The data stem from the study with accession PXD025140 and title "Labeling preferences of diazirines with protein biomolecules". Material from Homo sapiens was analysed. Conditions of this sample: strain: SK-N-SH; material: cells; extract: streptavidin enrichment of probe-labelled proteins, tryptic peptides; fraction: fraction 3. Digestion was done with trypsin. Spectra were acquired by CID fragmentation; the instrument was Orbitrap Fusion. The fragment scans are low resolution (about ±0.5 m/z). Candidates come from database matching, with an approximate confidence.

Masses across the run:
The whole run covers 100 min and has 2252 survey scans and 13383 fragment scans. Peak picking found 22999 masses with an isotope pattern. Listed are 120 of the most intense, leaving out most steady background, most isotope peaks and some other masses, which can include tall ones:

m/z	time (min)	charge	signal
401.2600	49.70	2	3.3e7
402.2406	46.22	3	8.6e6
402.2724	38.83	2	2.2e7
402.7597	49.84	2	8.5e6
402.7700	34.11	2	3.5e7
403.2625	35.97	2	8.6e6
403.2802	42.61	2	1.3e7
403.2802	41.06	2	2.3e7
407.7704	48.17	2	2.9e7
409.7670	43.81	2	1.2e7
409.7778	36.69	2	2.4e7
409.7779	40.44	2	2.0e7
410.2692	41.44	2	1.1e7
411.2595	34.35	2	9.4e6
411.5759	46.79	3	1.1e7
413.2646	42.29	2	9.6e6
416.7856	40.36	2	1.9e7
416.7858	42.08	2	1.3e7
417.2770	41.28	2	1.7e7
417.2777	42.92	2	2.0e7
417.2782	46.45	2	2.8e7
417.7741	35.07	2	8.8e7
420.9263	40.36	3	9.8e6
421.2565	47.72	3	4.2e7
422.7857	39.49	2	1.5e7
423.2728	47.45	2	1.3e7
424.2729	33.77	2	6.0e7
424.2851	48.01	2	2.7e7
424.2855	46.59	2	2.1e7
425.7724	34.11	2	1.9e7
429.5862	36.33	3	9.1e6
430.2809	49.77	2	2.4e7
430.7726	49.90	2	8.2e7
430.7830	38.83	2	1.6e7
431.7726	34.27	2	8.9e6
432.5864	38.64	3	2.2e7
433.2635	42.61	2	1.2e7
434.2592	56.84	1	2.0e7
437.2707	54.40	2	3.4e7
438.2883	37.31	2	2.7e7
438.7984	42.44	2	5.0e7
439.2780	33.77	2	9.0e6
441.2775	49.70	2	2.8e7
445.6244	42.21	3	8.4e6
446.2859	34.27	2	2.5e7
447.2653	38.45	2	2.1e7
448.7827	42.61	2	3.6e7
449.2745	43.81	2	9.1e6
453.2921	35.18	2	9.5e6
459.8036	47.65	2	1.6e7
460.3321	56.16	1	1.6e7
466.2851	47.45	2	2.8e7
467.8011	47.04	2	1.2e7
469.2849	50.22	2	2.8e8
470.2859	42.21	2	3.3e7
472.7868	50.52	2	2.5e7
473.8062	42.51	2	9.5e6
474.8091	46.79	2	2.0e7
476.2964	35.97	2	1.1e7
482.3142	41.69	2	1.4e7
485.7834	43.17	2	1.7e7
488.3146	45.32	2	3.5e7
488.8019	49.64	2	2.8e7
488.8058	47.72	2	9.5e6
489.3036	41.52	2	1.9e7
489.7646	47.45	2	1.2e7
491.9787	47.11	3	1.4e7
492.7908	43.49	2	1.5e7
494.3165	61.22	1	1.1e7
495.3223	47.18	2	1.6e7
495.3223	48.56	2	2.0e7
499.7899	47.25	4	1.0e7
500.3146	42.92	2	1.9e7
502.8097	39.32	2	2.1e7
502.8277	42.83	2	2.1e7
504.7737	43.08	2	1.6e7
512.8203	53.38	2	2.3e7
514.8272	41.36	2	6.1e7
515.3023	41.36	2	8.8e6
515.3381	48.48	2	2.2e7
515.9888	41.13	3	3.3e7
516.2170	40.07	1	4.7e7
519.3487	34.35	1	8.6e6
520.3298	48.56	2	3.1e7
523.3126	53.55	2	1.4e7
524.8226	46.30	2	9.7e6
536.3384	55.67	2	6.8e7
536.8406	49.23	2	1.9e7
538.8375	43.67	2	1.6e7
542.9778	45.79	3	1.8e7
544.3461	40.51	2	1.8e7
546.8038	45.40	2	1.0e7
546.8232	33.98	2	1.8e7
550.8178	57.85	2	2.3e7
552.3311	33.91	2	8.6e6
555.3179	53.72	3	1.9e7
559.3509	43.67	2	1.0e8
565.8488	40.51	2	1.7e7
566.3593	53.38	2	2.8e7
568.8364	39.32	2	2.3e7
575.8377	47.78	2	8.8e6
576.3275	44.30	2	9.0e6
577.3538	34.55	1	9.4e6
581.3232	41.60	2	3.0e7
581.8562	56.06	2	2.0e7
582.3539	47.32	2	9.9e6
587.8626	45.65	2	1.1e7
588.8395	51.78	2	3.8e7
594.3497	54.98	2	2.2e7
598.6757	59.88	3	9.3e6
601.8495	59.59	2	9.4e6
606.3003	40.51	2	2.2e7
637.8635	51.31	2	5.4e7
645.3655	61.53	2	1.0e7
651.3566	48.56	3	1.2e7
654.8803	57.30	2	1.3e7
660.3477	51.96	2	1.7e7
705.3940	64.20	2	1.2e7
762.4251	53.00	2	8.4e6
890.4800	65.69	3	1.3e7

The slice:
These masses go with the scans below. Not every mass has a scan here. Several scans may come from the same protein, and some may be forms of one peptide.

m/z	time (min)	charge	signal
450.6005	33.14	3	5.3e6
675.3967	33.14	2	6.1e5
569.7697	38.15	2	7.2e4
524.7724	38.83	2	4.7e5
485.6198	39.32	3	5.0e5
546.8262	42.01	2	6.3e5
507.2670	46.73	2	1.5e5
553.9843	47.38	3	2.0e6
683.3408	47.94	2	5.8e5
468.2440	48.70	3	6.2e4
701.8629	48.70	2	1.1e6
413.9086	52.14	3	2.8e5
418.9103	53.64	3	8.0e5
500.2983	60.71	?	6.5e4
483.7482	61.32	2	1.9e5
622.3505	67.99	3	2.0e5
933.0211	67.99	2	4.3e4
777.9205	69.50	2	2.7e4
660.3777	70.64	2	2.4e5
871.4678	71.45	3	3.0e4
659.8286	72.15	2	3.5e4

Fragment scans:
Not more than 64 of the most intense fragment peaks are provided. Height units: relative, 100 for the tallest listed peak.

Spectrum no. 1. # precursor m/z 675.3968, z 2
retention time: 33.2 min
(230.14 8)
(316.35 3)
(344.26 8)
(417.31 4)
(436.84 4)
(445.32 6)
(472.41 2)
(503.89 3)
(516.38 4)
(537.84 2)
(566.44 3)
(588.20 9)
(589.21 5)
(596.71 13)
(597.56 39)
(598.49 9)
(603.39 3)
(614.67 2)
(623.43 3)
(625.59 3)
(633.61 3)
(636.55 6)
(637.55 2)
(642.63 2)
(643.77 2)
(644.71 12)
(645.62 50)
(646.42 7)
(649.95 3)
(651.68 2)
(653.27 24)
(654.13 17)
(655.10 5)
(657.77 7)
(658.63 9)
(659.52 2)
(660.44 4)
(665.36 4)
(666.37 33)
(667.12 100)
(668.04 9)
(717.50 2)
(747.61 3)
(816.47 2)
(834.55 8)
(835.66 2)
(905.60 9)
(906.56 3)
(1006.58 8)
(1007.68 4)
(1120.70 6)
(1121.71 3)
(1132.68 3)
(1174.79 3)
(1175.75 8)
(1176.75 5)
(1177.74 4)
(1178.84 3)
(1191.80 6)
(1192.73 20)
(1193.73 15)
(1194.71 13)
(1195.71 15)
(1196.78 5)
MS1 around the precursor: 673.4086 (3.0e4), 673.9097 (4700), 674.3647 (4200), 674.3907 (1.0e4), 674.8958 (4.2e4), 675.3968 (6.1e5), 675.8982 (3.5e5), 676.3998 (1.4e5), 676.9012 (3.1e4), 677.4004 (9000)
Identified fragments: 633.61 = y3 | 747.61 = y4 | 834.55 = y5 | 905.60 = y6 | 1006.58 = y7 | 503.89 = y7++ | 344.26 = b1 | 445.32 = b2 | 516.38 = b3 | 603.39 = b4 | 717.50 = b5 | 1175.75 = b7 | 816.47 = y5-H2O | 316.35 = a1 | 417.31 = a2 | 666.37 = parent-H2O++ | 835.66 = y5 M+1 | 906.56 = y6 M+1 | 1007.68 = y7 M+1 | 1176.75 = b7 M+1
Putative IDs:
- (tmt)-NTASNK(tmt)TR [very strong]
Protein: Large ribosomal subunit protein eL34 (RPL34, P49207)

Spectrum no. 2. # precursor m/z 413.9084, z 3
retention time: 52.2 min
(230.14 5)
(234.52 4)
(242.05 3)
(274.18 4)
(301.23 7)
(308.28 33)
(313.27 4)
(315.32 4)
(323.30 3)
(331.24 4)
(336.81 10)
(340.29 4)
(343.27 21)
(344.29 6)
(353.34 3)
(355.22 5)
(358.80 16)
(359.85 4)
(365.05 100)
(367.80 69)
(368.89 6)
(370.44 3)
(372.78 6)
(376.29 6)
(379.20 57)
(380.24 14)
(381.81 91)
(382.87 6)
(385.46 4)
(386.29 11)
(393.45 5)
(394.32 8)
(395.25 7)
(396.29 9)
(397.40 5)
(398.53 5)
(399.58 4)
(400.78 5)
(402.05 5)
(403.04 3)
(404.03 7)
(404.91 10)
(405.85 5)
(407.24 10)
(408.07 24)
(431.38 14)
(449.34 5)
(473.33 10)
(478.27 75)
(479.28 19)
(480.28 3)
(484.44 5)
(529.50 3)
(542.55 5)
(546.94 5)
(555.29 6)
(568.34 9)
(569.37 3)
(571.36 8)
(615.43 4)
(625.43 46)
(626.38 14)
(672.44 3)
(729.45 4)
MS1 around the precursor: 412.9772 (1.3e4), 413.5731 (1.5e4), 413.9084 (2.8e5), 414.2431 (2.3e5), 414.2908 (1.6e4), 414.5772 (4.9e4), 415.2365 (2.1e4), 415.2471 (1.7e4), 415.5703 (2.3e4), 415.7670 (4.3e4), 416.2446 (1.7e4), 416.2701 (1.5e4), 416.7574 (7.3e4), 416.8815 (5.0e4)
Identified fragments: 379.20 = y3 | 478.27 = y4 | 615.43 = y5 | 308.28 = y5++ | 672.44 = y6 | 336.81 = y6++ | 729.45 = y7 | 365.05 = y7++ | 343.27 = b1 | 568.34 = b4 | 625.43 = b5 | 381.81 = b6++ | 431.38 = b7++ | 396.29 = b2-H2O | 386.29 = a2 | 408.07 = parent-H2O+++ | 380.24 = y3 M+1 | 479.28 = y4 M+1 | 569.37 = b4 M+1 | 626.38 = b5 M+1
Putative IDs:
- (tmt)-LAPGGHVGRF [very strong]
Protein: Large ribosomal subunit protein uL4 (RPL4, P36578)

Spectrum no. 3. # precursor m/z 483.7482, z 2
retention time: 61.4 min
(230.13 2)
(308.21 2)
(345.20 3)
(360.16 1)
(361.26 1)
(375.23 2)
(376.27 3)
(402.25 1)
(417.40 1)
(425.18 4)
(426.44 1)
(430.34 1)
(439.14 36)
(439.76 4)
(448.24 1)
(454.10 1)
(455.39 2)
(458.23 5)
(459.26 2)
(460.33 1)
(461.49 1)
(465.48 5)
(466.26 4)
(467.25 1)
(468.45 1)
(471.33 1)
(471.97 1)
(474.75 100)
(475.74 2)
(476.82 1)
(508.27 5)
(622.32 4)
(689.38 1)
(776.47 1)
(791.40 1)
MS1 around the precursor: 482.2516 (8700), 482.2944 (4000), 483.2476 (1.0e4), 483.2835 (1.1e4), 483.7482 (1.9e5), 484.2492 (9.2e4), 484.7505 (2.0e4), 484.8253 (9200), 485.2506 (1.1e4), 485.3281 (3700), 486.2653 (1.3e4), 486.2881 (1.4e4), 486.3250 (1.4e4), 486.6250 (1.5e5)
Identified fragments: 345.20 = y4 | 508.27 = b2 | 622.32 = b4 | 474.75 = parent-H2O++
Putative IDs:
- (tmt)-MFGGPGTA [strong]
Protein: Vimentin (VIM, P08670)

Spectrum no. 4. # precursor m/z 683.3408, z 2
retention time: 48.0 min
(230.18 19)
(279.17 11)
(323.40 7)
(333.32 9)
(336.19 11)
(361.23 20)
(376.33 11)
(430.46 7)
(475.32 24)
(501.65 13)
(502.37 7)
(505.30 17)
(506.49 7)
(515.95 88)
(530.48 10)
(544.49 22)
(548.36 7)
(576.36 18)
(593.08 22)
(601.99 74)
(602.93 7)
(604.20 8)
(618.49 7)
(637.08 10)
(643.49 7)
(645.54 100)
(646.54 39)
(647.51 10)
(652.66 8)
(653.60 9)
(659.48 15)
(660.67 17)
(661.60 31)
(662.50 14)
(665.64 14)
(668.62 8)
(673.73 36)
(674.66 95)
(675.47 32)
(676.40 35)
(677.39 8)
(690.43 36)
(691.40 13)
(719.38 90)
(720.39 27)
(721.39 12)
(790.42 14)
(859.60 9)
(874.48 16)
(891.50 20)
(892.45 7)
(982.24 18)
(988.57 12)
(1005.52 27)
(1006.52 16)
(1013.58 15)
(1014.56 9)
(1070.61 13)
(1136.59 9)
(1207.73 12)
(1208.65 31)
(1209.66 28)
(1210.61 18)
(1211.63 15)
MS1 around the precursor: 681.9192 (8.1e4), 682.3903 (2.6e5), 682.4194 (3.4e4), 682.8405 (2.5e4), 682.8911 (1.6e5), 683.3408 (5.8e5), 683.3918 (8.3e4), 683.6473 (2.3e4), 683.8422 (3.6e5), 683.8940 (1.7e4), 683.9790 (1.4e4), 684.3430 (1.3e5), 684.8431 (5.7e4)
Identified fragments: 279.17 = y2 | 336.19 = y3 | 676.40 = y6 | 790.42 = y7 | 891.50 = y8 | 1005.52 = y9 | 361.23 = b1 | 475.32 = b2 | 576.36 = b3 | 690.43 = b4 | 874.48 = b6 | 515.95 = b7++ | 544.49 = b8++ | 593.08 = b9++ | 1013.58 = b7-NH3 | 1070.61 = b8-NH3 | 333.32 = a1 | 548.36 = a3 | 674.66 = parent-H2O++ | 677.39 = y6 M+1 | 691.40 = b4 M+1 | 892.45 = y8 M+1 | 1006.52 = y9 M+1 | 1014.56 = b7-NH3 M+1
Putative IDs:
- (tmt)-MNTNPSRGPY [very strong]
Protein: Large ribosomal subunit protein uL13 (RPL13A, P40429)

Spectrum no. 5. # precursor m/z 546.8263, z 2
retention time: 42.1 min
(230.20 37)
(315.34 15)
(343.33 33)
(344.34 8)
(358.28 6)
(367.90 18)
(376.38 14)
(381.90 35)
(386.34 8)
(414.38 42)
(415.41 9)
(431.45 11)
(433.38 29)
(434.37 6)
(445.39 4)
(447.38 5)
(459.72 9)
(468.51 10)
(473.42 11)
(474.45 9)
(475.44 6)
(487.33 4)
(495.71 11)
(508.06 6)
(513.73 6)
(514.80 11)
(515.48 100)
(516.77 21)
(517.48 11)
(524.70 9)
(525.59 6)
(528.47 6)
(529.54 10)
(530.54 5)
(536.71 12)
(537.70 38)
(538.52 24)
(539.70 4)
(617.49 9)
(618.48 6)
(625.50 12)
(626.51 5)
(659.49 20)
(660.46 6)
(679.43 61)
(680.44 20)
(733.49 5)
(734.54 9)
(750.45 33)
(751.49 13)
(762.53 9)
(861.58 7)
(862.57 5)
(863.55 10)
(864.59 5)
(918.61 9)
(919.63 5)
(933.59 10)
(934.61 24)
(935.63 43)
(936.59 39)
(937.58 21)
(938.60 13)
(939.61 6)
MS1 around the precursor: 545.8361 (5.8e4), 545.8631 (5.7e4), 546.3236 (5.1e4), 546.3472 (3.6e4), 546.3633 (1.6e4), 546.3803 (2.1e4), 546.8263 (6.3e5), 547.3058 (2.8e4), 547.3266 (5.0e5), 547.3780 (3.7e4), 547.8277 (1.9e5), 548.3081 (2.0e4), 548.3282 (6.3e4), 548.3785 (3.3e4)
Against scan 2, the neutral mass is about 147.07 Da lighter. Shared peaks include that scan's b1, b5, b6++ and b7++.
Identified fragments: 679.43 = y7 | 750.45 = y8 | 343.33 = b1 | 414.38 = b2 | 625.50 = b5 | 762.53 = b6 | 381.90 = b6++ | 861.58 = b7 | 431.45 = b7++ | 918.61 = b8 | 733.49 = y8-NH3 | 315.34 = a1 | 386.34 = a2 | 734.54 = a6 | 537.70 = parent-H2O++ | 415.41 = b2 M+1 | 626.51 = b5 M+1 | 680.44 = y7 M+1 | 751.49 = y8 M+1 | 919.63 = b8 M+1
Putative IDs:
- (tmt)-LAPGGHVGR [very strong]
Protein: Large ribosomal subunit protein uL4 (RPL4, P36578)

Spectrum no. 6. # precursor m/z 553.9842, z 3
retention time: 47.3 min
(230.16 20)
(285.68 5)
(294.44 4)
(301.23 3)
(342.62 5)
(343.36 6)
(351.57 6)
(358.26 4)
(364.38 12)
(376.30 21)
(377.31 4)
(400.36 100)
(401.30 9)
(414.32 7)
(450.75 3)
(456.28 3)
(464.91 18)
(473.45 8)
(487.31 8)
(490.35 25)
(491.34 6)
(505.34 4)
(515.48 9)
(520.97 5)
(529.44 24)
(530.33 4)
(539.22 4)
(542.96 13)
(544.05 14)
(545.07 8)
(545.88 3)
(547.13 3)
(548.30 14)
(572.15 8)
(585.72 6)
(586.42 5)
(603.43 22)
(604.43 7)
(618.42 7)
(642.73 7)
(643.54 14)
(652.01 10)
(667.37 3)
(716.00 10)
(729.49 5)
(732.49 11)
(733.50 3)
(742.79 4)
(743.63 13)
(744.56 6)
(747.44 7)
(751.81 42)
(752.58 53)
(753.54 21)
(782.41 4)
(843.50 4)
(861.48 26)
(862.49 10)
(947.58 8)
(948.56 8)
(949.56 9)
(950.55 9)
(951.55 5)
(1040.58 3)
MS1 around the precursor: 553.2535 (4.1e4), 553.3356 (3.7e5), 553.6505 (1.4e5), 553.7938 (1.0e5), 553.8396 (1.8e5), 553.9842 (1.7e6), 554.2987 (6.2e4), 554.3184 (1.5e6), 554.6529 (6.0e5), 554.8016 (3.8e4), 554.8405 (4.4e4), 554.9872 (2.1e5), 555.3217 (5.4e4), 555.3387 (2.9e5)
Identified fragments: 376.30 = y1 | 490.35 = y2 | 603.43 = y3 | 732.49 = y4 | 861.48 = y5 | 301.23 = b1 | 414.32 = b2 | 285.68 = b3++ | 400.36 = b5++ | 464.91 = b6++ | 529.44 = b7++ | 358.26 = y1-H2O | 843.50 = y5-H2O | 782.41 = b5-NH3 | 1040.58 = b7-NH3 | 548.30 = parent-H2O+++ | 377.31 = y1 M+1 | 491.34 = y2 M+1 | 604.43 = y3 M+1 | 733.50 = y4 M+1 | 862.49 = y5 M+1
Putative IDs:
- (tmt)-AIRNDEELNK(tmt) [very strong]
Protein: Histone H2A type 1-B/E (H2AC4, P04908) (or a close relative)

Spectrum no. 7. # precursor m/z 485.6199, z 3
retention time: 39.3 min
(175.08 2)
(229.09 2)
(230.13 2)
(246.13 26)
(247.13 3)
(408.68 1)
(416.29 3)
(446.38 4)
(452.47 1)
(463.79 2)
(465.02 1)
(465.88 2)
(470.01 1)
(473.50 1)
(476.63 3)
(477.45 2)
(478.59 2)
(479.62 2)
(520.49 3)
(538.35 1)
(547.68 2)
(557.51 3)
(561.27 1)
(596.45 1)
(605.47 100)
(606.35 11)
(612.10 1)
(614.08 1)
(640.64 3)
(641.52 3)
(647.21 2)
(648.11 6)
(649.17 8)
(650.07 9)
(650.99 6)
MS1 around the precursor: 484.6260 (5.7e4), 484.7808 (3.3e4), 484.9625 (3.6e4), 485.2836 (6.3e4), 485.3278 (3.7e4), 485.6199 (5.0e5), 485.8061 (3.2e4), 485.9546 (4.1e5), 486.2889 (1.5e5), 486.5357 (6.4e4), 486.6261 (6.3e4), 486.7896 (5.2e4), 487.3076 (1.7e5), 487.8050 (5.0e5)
Identified fragments: 246.13 = y2 | 520.49 = y7++ | 605.47 = b7++
Putative IDs:
- (tmt)-GEHALK(tmt)DAR [strong]
Protein: Keratin, type II cytoskeletal 2 epidermal (KRT2, P35908) (or a close relative), a common contaminant

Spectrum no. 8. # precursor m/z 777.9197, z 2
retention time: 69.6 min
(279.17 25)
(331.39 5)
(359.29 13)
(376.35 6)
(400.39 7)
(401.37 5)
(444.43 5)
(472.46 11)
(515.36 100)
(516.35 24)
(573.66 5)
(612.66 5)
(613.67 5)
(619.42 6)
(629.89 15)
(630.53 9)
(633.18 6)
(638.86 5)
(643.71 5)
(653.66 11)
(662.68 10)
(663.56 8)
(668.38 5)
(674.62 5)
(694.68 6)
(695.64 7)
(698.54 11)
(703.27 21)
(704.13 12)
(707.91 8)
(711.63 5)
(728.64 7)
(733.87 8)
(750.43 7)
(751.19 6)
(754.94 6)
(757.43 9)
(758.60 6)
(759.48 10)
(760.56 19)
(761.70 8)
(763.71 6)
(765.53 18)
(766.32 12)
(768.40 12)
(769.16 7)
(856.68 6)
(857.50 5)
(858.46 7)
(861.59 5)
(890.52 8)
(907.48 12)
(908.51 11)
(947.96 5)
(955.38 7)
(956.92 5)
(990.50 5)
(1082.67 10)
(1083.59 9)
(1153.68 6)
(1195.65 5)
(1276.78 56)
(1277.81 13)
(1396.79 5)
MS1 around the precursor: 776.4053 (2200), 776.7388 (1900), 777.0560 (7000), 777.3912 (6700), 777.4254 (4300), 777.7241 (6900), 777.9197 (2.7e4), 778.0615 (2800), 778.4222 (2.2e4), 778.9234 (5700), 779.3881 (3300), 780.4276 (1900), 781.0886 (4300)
Identified fragments: 698.54 = y6 | 359.29 = b1 | 472.46 = b2 | 760.56 = b4 | 857.50 = b5 | 1082.67 = b7 | 1153.68 = b8 | 444.43 = a2 | 761.70 = b4 M+1
Putative IDs:
- (tmt)-ELQC(cam)PQPAARR [strong]
Protein: Complement C3 (C3, P01024)

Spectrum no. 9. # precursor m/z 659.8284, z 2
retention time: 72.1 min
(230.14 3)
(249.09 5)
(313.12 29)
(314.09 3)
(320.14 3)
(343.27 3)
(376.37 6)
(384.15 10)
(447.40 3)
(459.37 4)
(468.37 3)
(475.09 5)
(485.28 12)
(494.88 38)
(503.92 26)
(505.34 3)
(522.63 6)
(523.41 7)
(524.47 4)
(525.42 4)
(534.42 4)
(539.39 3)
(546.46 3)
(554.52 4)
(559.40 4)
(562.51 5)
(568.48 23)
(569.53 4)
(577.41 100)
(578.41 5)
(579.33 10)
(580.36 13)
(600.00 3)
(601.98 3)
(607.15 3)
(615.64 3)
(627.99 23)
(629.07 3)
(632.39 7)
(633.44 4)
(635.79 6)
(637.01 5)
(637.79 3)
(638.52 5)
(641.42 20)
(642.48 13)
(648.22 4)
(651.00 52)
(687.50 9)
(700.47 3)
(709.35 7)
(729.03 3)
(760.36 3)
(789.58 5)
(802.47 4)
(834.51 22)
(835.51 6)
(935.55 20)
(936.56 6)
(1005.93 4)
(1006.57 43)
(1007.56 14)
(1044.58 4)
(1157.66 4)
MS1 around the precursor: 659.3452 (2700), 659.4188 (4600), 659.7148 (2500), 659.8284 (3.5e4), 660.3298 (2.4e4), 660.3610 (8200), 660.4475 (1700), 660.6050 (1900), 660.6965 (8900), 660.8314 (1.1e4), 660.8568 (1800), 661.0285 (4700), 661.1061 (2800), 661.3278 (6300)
Identified fragments: 313.12 = y2 | 384.15 = y3 | 485.28 = y4 | 632.39 = y5 | 760.36 = y6 | 343.27 = b1 | 559.40 = b3 | 687.50 = b4 | 834.51 = b5 | 935.55 = b6 | 1006.57 = b7 | 651.00 = parent-H2O++ | 835.51 = b5 M+1 | 936.56 = b6 M+1 | 1007.56 = b7 M+1
Putative IDs:
- (tmt)-ISEQFTAM(ox)F [very strong]
Protein: Tubulin beta chain (TUBB, P07437) (or a close relative)

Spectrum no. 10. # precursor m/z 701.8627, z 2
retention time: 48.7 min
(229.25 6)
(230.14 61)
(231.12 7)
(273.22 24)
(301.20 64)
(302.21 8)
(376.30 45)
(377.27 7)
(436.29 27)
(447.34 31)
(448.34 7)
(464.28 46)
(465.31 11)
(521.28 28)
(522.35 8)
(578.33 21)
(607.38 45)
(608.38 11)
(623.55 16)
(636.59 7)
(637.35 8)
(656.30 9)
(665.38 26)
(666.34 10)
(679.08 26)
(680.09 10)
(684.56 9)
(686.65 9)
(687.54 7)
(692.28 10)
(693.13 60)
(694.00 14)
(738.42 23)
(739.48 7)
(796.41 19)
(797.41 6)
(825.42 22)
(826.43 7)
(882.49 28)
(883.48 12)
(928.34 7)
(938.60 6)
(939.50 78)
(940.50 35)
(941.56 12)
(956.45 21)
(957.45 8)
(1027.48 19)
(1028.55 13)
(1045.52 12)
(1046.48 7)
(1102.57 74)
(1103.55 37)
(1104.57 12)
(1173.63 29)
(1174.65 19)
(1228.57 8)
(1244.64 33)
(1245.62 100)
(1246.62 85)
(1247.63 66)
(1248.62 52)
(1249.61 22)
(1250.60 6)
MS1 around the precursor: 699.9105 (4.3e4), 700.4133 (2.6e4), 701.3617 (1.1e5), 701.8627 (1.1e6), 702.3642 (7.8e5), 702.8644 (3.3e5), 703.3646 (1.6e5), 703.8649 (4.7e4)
Identified fragments: 376.30 = y1 | 447.34 = y2 | 607.38 = y3 | 738.42 = y4 | 825.42 = y5 | 882.49 = y6 | 939.50 = y7 | 1102.57 = y8 | 301.20 = b1 | 464.28 = b2 | 521.28 = b3 | 578.33 = b4 | 665.38 = b5 | 796.41 = b6 | 956.45 = b7 | 1027.48 = b8 | 938.60 = b7-H2O | 273.22 = a1 | 436.29 = a2 | 637.35 = a5 | 693.13 = parent-H2O++ | 377.27 = y1 M+1 | 448.34 = y2 M+1 | 465.31 = b2 M+1 | 522.35 = b3 M+1 | 608.38 = y3 M+1 | 666.34 = b5 M+1 | 739.48 = y4 M+1 | 797.41 = b6 M+1 | 826.43 = y5 M+1 | 883.48 = y6 M+1 | 940.50 = y7 M+1 | 957.45 = b7 M+1 | 1028.55 = b8 M+1 | 1103.55 = y8 M+1
Putative IDs:
- (tmt)-AYGGSMC(cam)AK(tmt) [very strong]
Protein: Large ribosomal subunit protein eL34 (RPL34, P49207)

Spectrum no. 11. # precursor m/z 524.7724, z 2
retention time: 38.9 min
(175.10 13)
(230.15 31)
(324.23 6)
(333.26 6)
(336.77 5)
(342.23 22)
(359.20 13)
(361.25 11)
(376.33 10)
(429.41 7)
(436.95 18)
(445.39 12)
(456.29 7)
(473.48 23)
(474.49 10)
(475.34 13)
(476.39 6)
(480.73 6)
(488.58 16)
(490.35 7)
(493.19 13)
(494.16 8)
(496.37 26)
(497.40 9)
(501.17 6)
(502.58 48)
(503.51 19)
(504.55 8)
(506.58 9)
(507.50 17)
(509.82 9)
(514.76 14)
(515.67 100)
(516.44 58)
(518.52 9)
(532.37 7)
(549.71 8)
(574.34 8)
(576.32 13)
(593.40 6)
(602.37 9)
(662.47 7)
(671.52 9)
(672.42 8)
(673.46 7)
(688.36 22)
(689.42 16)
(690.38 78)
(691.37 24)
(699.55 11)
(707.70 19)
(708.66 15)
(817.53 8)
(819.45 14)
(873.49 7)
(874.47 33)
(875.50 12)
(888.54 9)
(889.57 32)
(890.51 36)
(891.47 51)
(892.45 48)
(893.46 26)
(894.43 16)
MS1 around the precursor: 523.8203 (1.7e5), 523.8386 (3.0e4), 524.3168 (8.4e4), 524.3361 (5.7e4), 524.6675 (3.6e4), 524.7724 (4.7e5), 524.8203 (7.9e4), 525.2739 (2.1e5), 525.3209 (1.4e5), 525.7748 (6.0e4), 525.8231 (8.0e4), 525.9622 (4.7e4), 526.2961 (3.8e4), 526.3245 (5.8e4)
Relative to scan 4, the neutral mass is about 317.14 Da lighter. Recurring here: scan 4's b1, b2, b3, b4 and b6. Shifted by that mass: scan 4's y6 to 359.20 (y3 here), y8 to 574.34 (y5 here), y9 to 688.36 (y6 here).
Identified fragments: 175.10 = y1 | 359.20 = y3 | 574.34 = y5 | 688.36 = y6 | 361.25 = b1 | 475.34 = b2 | 576.32 = b3 | 690.38 = b4 | 874.47 = b6 | 342.23 = y3-NH3 | 456.29 = y4-NH3 | 333.26 = a1 | 662.47 = a4 | 515.67 = parent-H2O++ | 476.39 = b2 M+1 | 691.37 = b4 M+1 | 875.50 = b6 M+1
Putative IDs:
- (tmt)-MNTNPSR [moderate]
Protein: Large ribosomal subunit protein uL13 (RPL13A, P40429), if the peptide is right

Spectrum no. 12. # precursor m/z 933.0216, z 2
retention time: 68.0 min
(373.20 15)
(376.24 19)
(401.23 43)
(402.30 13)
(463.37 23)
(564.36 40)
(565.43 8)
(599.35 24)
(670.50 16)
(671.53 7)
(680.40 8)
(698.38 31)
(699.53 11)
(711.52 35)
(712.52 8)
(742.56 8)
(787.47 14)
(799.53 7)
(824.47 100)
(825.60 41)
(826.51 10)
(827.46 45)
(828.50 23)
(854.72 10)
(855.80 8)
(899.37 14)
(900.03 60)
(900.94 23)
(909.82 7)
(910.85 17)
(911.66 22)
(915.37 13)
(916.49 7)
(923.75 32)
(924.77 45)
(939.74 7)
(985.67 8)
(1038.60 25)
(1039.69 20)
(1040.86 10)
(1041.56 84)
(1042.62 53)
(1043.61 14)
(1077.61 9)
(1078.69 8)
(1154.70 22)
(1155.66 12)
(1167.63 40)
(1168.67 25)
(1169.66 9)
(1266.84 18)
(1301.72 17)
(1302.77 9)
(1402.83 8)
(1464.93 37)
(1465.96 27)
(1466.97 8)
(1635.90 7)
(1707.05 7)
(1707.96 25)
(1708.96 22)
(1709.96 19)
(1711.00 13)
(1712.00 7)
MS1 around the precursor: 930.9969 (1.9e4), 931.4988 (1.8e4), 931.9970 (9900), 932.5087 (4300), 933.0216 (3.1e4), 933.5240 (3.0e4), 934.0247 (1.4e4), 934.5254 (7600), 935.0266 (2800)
Identified fragments: 376.24 = y1 | 463.37 = y2 | 564.36 = y3 | 711.52 = y4 | 824.47 = y5 | 939.74 = y6 | 1038.60 = y7 | 1167.63 = y8 | 1266.84 = y9 | 1464.93 = y11 | 401.23 = b2 | 599.35 = b4 | 698.38 = b5 | 827.46 = b6 | 1041.56 = b8 | 1154.70 = b9 | 1301.72 = b10 | 1402.83 = b11 | 680.40 = b5-H2O | 373.20 = a2 | 670.50 = a5 | 799.53 = a6 | 923.75 = parent-H2O++ | 402.30 = b2 M+1 | 565.43 = y3 M+1 | 699.53 = b5 M+1 | 712.52 = y4 M+1 | 825.60 = y5 M+1 | 828.50 = b6 M+1 | 1039.69 = y7 M+1 | 1042.62 = b8 M+1 | 1155.66 = b9 M+1 | 1168.67 = y8 M+1 | 1302.77 = b10 M+1 | 1465.96 = y11 M+1
Putative IDs:
- (tmt)-GNPTVEVDLFTSK(tmt) [very strong]
Protein: Alpha-enolase (ENO1, P06733)

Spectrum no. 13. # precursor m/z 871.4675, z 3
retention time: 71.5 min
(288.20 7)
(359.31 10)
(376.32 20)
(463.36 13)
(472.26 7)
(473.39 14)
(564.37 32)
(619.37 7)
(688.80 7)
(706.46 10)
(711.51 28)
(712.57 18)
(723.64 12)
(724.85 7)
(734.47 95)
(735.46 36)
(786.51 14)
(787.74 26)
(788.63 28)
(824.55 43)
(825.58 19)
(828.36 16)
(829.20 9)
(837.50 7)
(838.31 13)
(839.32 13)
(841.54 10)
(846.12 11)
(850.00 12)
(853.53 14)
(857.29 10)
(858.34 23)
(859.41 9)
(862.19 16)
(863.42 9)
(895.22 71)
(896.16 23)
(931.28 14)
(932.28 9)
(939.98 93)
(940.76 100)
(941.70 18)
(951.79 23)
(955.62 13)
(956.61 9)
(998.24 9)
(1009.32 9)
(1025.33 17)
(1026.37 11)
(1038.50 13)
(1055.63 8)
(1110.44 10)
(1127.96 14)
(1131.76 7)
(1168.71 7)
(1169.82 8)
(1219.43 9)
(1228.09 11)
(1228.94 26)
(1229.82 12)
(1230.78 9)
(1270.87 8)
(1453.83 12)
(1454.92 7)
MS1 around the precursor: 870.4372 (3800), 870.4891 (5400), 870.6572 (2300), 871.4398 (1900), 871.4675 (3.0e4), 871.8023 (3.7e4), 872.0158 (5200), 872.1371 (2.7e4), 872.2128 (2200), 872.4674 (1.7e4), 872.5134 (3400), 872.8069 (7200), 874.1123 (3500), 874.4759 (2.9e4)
Compared with scan 12, this peptide measures about 747.35 Da heavier. Recurring here: scan 12's y1, y2, y3, y4 and y5.
Identified fragments: 376.32 = y1 | 463.36 = y2 | 564.37 = y3 | 711.51 = y4 | 824.55 = y5 | 939.98 = y15++ | 1127.96 = y18++ | 359.31 = b1 | 472.26 = b2 | 619.37 = b3 | 734.47 = b4 | 723.64 = b11++ | 837.50 = b13++ | 895.22 = b14++ | 951.79 = b15++ | 1025.33 = b16++ | 1131.76 = b8-NH3 | 706.46 = a4 | 735.46 = b4 M+1 | 825.58 = y5 M+1
Putative IDs:
- (tmt)-EIFDSRGNPTVEVDLFTSK(tmt) [very strong]
Protein: Alpha-enolase (ENO1, P06733)

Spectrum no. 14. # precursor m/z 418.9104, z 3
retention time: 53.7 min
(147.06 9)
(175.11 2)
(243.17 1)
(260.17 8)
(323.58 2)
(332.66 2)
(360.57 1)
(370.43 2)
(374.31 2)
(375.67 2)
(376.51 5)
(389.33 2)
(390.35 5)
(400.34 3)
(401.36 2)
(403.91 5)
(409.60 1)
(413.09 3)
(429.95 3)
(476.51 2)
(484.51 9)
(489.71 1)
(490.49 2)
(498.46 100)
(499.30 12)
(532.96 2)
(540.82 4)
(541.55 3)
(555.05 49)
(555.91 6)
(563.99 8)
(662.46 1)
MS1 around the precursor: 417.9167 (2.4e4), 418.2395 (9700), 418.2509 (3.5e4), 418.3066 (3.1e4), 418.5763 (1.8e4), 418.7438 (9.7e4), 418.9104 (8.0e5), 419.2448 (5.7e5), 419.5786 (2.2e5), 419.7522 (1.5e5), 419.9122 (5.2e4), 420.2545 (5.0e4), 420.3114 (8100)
Identified fragments: 147.06 = y1 | 260.17 = y2 | 429.95 = b5++ | 498.46 = b6++ | 555.05 = b7++ | 413.09 = parent-H2O+++
Putative IDs:
- (tmt)-MREIVHIQ [weak]
- (tmt)-MREIVHLQ [weak]
I/L variants: identical fragment masses.
Protein: Tubulin beta chain (TUBB, P07437) (or a close relative)

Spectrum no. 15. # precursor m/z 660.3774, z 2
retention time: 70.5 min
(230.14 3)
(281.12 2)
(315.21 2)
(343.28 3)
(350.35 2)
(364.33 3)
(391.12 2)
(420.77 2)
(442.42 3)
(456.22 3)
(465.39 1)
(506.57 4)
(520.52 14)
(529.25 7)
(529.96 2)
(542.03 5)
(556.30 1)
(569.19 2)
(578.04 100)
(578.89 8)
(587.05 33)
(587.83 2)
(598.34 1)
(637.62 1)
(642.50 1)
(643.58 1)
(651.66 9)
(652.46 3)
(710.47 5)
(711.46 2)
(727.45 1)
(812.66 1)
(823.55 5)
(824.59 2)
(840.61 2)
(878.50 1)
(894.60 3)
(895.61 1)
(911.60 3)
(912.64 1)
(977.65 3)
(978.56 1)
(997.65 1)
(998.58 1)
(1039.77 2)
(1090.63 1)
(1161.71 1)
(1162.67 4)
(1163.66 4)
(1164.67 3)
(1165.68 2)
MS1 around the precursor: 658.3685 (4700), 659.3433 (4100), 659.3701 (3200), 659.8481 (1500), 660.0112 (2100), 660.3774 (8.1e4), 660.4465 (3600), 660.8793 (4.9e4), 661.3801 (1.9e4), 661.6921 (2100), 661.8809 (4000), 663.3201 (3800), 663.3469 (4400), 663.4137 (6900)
Identified fragments: 977.65 = y8 | 343.28 = b1 | 442.42 = b2 | 364.33 = b4++ | 840.61 = b5 | 911.60 = b6 | 1039.77 = b7 | 520.52 = b7++ | 578.04 = b8++ | 710.47 = b4-NH3 | 823.55 = b5-NH3 | 894.60 = b6-NH3 | 651.66 = parent-H2O++ | 711.46 = b4-NH3 M+1 | 824.59 = b5-NH3 M+1 | 895.61 = b6-NH3 M+1 | 912.64 = b6 M+1 | 978.56 = y8 M+1
Putative IDs:
- (tmt)-LVREIAQDF [very strong]
Protein: Histone H3.1 (H3C1, P68431) (or a close relative)

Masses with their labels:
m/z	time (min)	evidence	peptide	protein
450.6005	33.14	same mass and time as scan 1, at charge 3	(tmt)-NTASNK(tmt)TR	RPL34
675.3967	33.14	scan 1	(tmt)-NTASNK(tmt)TR	RPL34
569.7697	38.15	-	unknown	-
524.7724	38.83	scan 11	(tmt)-MNTNPSR (uncertain)	RPL13A, if the peptide is right
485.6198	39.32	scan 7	(tmt)-GEHALK(tmt)DAR	KRT2 (or a close relative), a contaminant
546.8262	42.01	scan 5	(tmt)-LAPGGHVGR	RPL4
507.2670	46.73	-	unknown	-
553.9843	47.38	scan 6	(tmt)-AIRNDEELNK(tmt)	H2AC4 (or a close relative)
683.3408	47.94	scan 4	(tmt)-MNTNPSRGPY	RPL13A
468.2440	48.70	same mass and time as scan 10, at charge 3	(tmt)-AYGGSMC(cam)AK(tmt)	RPL34
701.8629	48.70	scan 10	(tmt)-AYGGSMC(cam)AK(tmt)	RPL34
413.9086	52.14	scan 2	(tmt)-LAPGGHVGRF	RPL4
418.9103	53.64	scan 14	(tmt)-MREIVHIQ (I or L uncertain)	TUBB (or a close relative)
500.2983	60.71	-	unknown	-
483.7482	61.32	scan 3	(tmt)-MFGGPGTA	VIM
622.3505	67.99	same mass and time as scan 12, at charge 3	(tmt)-GNPTVEVDLFTSK(tmt)	ENO1
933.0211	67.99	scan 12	(tmt)-GNPTVEVDLFTSK(tmt)	ENO1
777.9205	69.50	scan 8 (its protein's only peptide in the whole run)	(tmt)-ELQC(cam)PQPAARR	C3 (rests on one peptide)
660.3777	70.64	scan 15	(tmt)-LVREIAQDF	H3C1 (or a close relative)
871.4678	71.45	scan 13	(tmt)-EIFDSRGNPTVEVDLFTSK(tmt)	ENO1
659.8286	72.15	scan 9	(tmt)-ISEQFTAM(ox)F	TUBB (or a close relative)

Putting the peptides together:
- Scans 1 and 10: 2 peptides of Large ribosomal subunit protein eL34 (RPL34, P49207). These scans cover residues 14-21 and 77-85 of its 117 residues.
- Scans 2 and 5: 2 peptides of Large ribosomal subunit protein uL4 (RPL4, P36578). These scans cover residues 240-249 of its 427 residues.
- Scans 9 and 14: 2 peptides of Tubulin beta chain (TUBB, P07437). These scans cover residues 1-8 and 381-389 of its 444 residues. Each could also come from a close relative.
- Scans 12 and 13: 2 peptides of Alpha-enolase (ENO1, P06733). These scans cover residues 10-28 of its 434 residues.